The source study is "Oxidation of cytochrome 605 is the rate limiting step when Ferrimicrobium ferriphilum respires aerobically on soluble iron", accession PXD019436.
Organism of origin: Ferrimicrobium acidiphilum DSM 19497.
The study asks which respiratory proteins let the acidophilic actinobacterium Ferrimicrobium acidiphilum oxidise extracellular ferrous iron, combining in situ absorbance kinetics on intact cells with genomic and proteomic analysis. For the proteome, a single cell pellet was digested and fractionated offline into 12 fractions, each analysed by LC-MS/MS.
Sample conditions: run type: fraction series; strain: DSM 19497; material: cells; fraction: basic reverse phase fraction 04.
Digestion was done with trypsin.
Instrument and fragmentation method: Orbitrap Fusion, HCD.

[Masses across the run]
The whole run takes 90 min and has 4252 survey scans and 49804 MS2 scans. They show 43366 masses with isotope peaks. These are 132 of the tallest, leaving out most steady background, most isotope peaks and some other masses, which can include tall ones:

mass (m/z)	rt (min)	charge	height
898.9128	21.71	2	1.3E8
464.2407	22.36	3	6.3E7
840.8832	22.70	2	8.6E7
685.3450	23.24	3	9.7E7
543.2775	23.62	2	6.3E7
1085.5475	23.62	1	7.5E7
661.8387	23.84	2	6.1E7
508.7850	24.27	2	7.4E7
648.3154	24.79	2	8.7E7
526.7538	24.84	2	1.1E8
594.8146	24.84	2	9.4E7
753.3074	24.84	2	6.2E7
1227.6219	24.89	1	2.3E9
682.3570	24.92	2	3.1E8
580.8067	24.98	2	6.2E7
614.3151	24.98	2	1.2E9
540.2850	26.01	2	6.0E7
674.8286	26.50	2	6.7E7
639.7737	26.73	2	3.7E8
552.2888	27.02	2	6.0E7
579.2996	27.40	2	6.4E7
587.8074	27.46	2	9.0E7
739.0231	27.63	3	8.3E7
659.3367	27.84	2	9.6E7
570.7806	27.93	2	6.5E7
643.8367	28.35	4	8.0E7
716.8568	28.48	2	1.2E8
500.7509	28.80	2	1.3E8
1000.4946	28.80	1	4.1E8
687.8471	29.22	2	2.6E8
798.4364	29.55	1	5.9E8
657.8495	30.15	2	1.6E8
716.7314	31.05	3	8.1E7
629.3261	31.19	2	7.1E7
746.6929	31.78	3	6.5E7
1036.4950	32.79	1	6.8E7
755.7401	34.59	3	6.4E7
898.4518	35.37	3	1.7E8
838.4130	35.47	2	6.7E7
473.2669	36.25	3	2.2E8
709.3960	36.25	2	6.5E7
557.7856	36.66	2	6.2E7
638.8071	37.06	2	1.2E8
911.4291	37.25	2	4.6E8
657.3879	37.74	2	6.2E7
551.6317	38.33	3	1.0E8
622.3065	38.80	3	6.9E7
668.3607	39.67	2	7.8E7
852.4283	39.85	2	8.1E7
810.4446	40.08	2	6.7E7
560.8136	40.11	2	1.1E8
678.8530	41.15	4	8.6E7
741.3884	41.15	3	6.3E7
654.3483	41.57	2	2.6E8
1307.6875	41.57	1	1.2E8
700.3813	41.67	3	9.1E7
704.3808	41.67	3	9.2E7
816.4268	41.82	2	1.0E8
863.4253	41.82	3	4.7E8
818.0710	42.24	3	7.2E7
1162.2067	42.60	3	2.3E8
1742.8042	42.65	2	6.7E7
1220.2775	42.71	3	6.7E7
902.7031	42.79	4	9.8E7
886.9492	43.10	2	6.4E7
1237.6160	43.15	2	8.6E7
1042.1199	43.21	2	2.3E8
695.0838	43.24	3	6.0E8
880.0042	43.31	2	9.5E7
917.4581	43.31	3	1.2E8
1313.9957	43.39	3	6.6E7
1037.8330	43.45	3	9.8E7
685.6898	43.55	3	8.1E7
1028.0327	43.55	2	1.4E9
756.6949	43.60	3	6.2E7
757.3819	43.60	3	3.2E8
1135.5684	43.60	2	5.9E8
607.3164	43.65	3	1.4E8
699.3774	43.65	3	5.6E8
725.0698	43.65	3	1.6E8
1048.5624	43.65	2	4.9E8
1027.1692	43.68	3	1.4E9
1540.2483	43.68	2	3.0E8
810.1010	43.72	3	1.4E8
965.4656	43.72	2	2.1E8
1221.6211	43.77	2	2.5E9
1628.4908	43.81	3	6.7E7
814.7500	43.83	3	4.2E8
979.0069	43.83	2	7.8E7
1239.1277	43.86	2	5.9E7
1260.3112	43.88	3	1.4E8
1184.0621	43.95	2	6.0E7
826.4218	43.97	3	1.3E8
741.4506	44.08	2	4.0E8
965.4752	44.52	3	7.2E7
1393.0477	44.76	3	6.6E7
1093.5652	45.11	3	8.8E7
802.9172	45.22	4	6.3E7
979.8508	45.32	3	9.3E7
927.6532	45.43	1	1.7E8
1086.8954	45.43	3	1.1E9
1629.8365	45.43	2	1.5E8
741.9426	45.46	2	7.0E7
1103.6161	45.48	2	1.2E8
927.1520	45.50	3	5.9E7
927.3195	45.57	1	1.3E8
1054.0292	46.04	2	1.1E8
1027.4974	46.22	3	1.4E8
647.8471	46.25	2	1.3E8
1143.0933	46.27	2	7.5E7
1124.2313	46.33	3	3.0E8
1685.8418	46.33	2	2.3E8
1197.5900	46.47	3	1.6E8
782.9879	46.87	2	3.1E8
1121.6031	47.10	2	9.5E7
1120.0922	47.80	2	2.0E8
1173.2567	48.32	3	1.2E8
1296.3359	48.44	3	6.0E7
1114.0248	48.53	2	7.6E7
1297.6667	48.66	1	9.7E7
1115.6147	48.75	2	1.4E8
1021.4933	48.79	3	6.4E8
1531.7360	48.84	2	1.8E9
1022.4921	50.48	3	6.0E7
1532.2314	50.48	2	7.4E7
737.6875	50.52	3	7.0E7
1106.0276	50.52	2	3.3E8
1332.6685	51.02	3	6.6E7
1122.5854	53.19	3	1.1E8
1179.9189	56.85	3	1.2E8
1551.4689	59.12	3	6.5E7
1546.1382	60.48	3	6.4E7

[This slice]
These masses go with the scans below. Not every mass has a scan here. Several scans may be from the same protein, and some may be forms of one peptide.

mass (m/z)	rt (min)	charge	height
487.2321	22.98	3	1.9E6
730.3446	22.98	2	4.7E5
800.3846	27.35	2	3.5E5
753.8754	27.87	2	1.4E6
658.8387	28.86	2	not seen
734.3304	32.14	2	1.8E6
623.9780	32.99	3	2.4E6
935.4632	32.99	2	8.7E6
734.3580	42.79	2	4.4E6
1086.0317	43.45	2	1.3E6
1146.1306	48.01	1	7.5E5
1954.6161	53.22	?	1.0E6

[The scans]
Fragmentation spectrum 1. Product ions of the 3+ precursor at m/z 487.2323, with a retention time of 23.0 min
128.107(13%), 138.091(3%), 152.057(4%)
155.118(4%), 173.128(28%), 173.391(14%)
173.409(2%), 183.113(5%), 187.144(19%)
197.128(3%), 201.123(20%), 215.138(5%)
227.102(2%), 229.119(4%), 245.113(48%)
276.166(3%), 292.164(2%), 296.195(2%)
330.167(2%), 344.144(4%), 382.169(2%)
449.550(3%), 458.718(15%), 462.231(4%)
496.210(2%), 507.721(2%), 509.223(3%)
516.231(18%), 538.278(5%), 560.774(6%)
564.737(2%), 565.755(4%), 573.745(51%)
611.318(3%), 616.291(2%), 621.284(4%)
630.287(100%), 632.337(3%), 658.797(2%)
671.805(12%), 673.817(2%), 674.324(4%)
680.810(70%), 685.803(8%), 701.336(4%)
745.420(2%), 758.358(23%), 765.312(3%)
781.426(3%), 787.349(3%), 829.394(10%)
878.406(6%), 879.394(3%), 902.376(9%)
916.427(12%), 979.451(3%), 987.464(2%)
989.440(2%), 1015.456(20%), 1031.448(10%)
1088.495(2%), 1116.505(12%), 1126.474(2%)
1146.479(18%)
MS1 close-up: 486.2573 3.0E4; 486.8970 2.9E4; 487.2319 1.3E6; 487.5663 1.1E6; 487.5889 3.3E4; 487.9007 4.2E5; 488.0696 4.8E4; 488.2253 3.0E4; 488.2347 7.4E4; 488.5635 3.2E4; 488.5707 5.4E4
Potential peptides:
1) VTLDDSAGYRHPE (prob. 0.99)
What each peak is: {"173.128": "a_2", "183.113": "b_2-H2O", "187.144": "internal-TL-CO", "197.128": "internal-TL-H2O", "201.123": "b_2", "215.138": "internal-TL", "227.102": "y_2-H2O", "229.119": "internal-LD", "245.113": "y_2", "296.195": "b_3-H2O", "330.167": "internal-TLD", "344.144": "internal-LDD", "382.169": "y_3", "458.718": "y_8(2+)", "507.721": "y_9-NH3(2+)", "516.231": "y_9(2+)", "538.278": "y_4", "564.737": "y_10-H2O(2+)", "573.745": "y_10(2+)", "621.284": "y_11-H2O(2+)", "630.287": "y_11(2+)", "671.805": "y_12-H2O(2+)", "680.810": "y_12(2+)", "701.336": "y_5", "758.358": "y_6", "829.394": "y_7", "916.427": "y_8", "1031.448": "y_9", "1146.479": "y_10"}

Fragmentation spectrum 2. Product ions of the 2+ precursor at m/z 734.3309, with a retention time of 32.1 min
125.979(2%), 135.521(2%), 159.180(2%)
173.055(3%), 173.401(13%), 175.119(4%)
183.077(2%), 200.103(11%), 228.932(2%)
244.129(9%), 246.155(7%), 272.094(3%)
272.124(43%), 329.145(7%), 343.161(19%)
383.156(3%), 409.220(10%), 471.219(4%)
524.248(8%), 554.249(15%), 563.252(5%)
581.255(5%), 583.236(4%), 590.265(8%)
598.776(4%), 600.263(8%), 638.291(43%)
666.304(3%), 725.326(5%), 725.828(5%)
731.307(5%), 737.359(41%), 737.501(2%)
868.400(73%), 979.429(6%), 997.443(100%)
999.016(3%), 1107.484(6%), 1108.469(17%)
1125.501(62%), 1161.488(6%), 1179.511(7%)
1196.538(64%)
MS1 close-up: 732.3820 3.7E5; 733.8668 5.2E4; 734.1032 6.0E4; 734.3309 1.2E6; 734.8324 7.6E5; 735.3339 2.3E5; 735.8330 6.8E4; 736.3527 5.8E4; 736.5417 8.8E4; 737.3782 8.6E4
Potential peptides:
1) DGVAQEMVNDYAR (prob. 0.99)
What each peak is: {"173.055": "b_2", "175.119": "y_1", "200.103": "internal-AQ", "244.129": "a_3", "246.155": "y_2", "272.124": "b_3", "329.145": "internal-AQE", "343.161": "b_4", "409.220": "y_3", "471.219": "b_5", "524.248": "y_4", "554.249": "y_9-H2O(2+)", "563.252": "y_9(2+)", "583.236": "b_6-NH3", "590.265": "y_10-NH3(2+)", "598.776": "y_10(2+)", "600.263": "b_6", "638.291": "y_5", "725.326": "p-H2O(2+)", "725.828": "p-H2O(2+)+i", "731.307": "b_7", "737.359": "y_6", "868.400": "y_7", "979.429": "y_8-H2O", "997.443": "y_8", "1107.484": "y_9-H2O", "1108.469": "y_9-NH3", "1125.501": "y_9", "1179.511": "y_10-NH3", "1196.538": "y_10"}

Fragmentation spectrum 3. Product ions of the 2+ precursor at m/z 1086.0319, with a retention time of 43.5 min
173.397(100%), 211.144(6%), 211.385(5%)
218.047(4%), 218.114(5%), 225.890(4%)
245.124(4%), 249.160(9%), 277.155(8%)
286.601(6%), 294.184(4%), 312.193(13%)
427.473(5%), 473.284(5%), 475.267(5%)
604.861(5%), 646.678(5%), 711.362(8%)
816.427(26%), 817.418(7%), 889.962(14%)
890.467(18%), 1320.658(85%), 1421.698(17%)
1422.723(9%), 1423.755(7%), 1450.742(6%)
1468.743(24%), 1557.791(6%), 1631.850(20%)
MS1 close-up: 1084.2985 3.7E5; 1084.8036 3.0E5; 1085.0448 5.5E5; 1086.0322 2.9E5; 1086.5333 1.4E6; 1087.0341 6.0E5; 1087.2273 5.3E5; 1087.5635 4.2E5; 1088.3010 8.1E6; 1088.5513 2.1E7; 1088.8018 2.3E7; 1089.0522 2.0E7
Potential peptides: no confident match

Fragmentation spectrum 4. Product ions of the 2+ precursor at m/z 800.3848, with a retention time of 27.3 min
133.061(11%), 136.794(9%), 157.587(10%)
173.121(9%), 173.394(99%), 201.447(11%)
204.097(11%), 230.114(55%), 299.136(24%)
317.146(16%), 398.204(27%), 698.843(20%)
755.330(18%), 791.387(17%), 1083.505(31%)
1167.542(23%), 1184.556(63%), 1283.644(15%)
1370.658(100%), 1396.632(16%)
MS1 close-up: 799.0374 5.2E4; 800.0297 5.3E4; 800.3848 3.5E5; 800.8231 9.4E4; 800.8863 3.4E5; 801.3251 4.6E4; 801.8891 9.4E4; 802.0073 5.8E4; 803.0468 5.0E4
Potential peptides:
1) TQSVTSQIDHGIEAN (prob. 0.99)
What each peak is: {"133.061": "y_1", "204.097": "y_2", "230.114": "b_2", "299.136": "b_3-H2O", "317.146": "b_3", "398.204": "b_4-H2O", "698.843": "b_13(2+)", "755.330": "y_7", "791.387": "p-H2O(2+)", "1083.505": "y_10", "1167.542": "y_11-NH3", "1184.556": "y_11", "1370.658": "y_13"}

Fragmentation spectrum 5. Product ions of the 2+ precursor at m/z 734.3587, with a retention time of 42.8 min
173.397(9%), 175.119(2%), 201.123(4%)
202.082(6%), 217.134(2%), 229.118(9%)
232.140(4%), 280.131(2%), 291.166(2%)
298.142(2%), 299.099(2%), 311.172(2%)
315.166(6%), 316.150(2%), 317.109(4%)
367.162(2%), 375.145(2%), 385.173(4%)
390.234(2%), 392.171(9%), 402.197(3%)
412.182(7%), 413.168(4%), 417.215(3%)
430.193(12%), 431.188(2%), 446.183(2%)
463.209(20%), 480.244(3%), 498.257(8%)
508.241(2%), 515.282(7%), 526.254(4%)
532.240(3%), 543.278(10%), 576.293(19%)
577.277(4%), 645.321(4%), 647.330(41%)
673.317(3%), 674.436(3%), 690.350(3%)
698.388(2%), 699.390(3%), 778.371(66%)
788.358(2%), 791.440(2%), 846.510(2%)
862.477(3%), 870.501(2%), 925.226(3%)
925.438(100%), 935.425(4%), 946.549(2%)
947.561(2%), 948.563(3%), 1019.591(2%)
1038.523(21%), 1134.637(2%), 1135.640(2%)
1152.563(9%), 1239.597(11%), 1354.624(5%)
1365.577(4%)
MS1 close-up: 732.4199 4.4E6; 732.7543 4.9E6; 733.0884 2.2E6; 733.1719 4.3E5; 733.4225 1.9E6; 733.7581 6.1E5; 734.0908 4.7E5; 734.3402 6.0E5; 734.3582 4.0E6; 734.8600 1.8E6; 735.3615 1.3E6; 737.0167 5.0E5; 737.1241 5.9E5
Potential peptides:
1) LDSNLFMALAC[Carbamidomethyl]GR (prob. 0.99)
What each peak is: {"175.119": "y_1", "201.123": "a_2", "202.082": "internal-SN", "229.118": "b_2", "232.140": "y_2", "298.142": "b_3-H2O", "299.099": "internal-DSN-H2O", "315.166": "internal-SNL", "316.150": "b_3", "317.109": "internal-DSN", "375.145": "y_3-NH3", "392.171": "y_3", "402.197": "a_4", "412.182": "b_4-H2O", "413.168": "b_4-NH3", "430.193": "b_4", "446.183": "y_4-NH3", "463.209": "y_4", "515.282": "a_5", "526.254": "b_5-NH3", "543.278": "b_5", "576.293": "y_5", "647.330": "y_6", "673.317": "b_6-NH3", "690.350": "b_6", "778.371": "y_7", "925.438": "y_8", "1038.523": "y_9", "1152.563": "y_10", "1239.597": "y_11", "1354.624": "y_12"}

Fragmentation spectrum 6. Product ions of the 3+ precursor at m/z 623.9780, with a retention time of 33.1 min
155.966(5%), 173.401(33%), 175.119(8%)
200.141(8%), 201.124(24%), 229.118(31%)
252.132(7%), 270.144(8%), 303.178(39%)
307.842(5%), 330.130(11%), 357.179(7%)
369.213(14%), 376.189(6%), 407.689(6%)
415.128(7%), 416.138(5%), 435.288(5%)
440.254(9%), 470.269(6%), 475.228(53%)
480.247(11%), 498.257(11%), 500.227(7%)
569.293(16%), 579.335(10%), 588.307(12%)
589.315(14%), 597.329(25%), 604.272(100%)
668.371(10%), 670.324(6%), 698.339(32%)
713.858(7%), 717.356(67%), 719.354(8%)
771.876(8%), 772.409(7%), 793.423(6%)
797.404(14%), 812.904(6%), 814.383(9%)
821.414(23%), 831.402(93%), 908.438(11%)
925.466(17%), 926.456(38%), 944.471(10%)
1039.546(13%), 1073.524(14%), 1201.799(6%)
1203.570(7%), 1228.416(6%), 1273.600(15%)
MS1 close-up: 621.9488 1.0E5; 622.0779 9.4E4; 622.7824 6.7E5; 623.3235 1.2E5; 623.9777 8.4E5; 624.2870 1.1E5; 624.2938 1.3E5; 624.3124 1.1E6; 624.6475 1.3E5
Potential peptides:
1) VEPTAVAEEINIEGDQR (prob. 0.99)
What each peak is: {"175.119": "y_1", "201.124": "a_2", "229.118": "b_2", "270.144": "internal-PTA", "303.178": "y_2", "330.130": "internal-AEE", "357.179": "internal-EIN", "369.213": "internal-PTAV", "407.689": "y_7-NH3(2+)", "440.254": "internal-PTAVA", "475.228": "y_4", "480.247": "b_5-H2O", "498.257": "b_5", "569.293": "internal-PTAVAE", "597.329": "b_6", "604.272": "y_5", "668.371": "b_7", "713.858": "y_13-NH3(2+)", "717.356": "y_6", "797.404": "b_8", "812.904": "y_15-NH3(2+)", "814.383": "y_7-NH3", "821.414": "y_15(2+)", "831.402": "y_7", "908.438": "b_9-H2O", "926.456": "b_9", "944.471": "y_8", "1039.546": "b_10", "1073.524": "y_9", "1273.600": "y_11"}

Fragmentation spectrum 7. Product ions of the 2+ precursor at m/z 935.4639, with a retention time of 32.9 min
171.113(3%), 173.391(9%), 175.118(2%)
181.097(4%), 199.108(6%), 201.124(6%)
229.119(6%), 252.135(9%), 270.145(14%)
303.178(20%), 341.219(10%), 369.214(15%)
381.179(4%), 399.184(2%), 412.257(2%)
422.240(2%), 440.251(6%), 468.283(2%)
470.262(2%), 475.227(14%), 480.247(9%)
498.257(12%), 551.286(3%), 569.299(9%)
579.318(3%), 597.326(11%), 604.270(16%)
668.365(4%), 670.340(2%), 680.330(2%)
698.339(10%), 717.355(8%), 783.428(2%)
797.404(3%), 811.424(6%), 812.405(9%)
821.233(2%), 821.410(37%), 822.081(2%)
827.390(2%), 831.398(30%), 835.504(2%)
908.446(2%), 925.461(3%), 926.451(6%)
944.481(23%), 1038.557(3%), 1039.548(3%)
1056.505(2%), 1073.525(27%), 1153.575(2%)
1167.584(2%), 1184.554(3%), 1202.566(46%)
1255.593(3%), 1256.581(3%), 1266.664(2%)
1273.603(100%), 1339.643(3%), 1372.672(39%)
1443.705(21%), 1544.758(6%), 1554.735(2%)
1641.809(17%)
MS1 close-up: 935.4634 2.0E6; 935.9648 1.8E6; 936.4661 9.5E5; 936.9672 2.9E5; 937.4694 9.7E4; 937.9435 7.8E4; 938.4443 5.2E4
Same neutral mass as scan 6, in a different charge state and at about the same time. The peaks in common include that scan's y_4, y_5, y_6, y_7, y_8, y_9, y_11 and y_15(2+).
Potential peptides:
1) VEPTAVAEEINIEGDQR (prob. 0.99)
What each peak is: {"171.113": "internal-AV", "175.118": "y_1", "181.097": "internal-PT-H2O", "199.108": "internal-PT", "201.124": "a_2", "229.119": "b_2", "252.135": "internal-PTA-H2O", "270.145": "internal-PTA", "303.178": "y_2", "341.219": "internal-INI", "369.214": "internal-PTAV", "440.251": "internal-PTAVA", "470.262": "a_5", "475.227": "y_4", "480.247": "b_5-H2O", "498.257": "b_5", "579.318": "b_6-H2O", "597.326": "b_6", "604.270": "y_5", "668.365": "b_7", "717.355": "y_6", "797.404": "b_8", "812.405": "y_15-H2O(2+)", "821.410": "y_15(2+)", "831.398": "y_7", "908.446": "b_9-H2O", "926.451": "b_9", "944.481": "y_8", "1056.505": "y_9-NH3", "1073.525": "y_9", "1153.575": "b_11", "1184.554": "y_10-H2O", "1202.566": "y_10", "1255.593": "y_11-H2O", "1256.581": "y_11-NH3", "1266.664": "b_12", "1273.603": "y_11", "1372.672": "y_12", "1443.705": "y_13", "1544.758": "y_14", "1641.809": "y_15"}

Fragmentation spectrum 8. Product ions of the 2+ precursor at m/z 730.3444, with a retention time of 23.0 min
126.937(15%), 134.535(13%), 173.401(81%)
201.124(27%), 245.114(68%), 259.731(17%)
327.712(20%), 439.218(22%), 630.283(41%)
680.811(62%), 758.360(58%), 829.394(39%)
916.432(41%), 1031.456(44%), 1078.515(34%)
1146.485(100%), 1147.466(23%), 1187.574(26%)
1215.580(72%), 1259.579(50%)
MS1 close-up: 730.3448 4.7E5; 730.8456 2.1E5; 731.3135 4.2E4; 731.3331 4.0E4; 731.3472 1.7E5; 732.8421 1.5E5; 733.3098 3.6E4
Same neutral mass as scan 1, at another charge and at about the same time. Recurring here: that scan's y_2, y_6, y_7, y_8, y_9, y_10, y_11(2+) and y_12(2+).
Potential peptides:
1) VTLDDSAGYRHPE (prob. 0.99)
What each peak is: {"201.124": "b_2", "245.114": "y_2", "630.283": "y_11(2+)", "680.811": "y_12(2+)", "758.360": "y_6", "829.394": "y_7", "916.432": "y_8", "1031.456": "y_9", "1078.515": "b_10", "1146.485": "y_10", "1215.580": "b_11", "1259.579": "y_11"}

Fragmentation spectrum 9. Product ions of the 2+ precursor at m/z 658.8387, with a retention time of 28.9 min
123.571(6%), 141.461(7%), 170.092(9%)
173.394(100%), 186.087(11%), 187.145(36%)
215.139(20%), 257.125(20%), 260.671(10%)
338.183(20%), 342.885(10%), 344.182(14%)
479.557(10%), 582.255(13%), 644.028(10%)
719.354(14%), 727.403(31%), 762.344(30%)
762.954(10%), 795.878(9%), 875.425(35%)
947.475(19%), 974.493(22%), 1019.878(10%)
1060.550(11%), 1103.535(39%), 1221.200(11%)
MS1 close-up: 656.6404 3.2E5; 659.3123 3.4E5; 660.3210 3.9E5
Potential peptides:
1) ANALEVINTDEK (prob. 0.85)
What each peak is: {"186.087": "b_2", "257.125": "b_3", "719.354": "y_6", "947.475": "y_8", "1060.550": "y_9"}

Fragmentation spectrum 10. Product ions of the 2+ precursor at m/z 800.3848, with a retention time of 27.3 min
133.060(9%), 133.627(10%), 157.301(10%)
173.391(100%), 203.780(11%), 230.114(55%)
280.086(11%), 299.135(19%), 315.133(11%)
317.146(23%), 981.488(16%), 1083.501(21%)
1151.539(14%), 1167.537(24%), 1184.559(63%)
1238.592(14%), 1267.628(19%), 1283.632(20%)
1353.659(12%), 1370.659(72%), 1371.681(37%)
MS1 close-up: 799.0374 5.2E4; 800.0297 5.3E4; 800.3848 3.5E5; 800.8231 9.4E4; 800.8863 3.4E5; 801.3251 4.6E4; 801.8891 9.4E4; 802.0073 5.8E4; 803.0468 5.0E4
The same precursor as scan 4 and at about the same time. The peaks in common include that scan's b_2, b_3, y_1, y_10, y_11 and y_13.
Potential peptides:
1) TQSVTSQIDHGIEAN (prob. 0.90)
What each peak is: {"133.060": "y_1", "230.114": "b_2", "299.135": "b_3-H2O", "315.133": "y_3-H2O", "317.146": "b_3", "1083.501": "y_10", "1167.537": "y_11-NH3", "1184.559": "y_11", "1267.628": "b_12", "1283.632": "y_12", "1370.659": "y_13"}

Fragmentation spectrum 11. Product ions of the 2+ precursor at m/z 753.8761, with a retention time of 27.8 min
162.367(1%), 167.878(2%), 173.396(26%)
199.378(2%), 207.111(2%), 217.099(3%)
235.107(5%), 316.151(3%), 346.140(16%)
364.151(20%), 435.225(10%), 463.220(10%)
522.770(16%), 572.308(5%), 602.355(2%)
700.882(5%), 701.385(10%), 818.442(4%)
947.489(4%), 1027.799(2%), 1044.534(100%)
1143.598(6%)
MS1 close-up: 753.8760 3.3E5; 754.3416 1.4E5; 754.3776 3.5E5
Potential peptides:
1) FSEVPESQ[Deamidated]VTVQR (prob. 0.85)
2) FSEVPESQVTVQ[Deamidated]R (prob. 0.10)
The site of the modification is ambiguous.
What each peak is under the best match: {"207.111": "a_2", "217.099": "b_2-H2O", "235.107": "b_2", "316.151": "internal-SEV", "346.140": "b_3-H2O", "364.151": "b_3", "435.225": "a_4", "463.220": "b_4", "522.770": "y_9(2+)", "572.308": "y_10(2+)", "602.355": "y_5", "818.442": "y_7", "947.489": "y_8", "1044.534": "y_9", "1143.598": "y_10"}

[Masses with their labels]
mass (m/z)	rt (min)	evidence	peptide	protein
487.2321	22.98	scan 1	VTLDDSAGYRHPE	sucC
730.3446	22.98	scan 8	VTLDDSAGYRHPE	sucC
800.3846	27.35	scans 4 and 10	TQSVTSQIDHGIEAN	ino1
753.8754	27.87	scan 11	FSEVPESQ[Deamidated]VTVQR (site uncertain)	ino1
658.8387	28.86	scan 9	ANALEVINTDEK	sucC
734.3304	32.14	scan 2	DGVAQEMVNDYAR	ino1
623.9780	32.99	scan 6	VEPTAVAEEINIEGDQR	Uncharacterized protein (A0A0D8FUC5)
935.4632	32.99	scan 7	VEPTAVAEEINIEGDQR	Uncharacterized protein (A0A0D8FUC5)
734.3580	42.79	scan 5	LDSNLFMALAC[Carbamidomethyl]GR	Uncharacterized protein (A0A0D8FUC5)
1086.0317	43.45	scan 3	unlabelled	-
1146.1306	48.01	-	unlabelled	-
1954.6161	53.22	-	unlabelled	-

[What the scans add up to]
- Scans 1, 8 and 9: 2 peptides of Succinate--CoA ligase [ADP-forming] subunit beta (sucC, A0A0D8FTE7). These scans cover residues 208-220 and 291-302 of its 383 residues.
- Scans 2, 4, 10 and 11: 3 peptides of Inositol-3-phosphate synthase (ino1, A0A0D8FT57). These scans cover residues 81-93, 241-255 and 342-354 of its 357 residues.
- Scans 5, 6 and 7: 2 peptides of Uncharacterized protein (FEAC_13850, A0A0D8FUC5). These scans cover residues 222-251 of its 264 residues.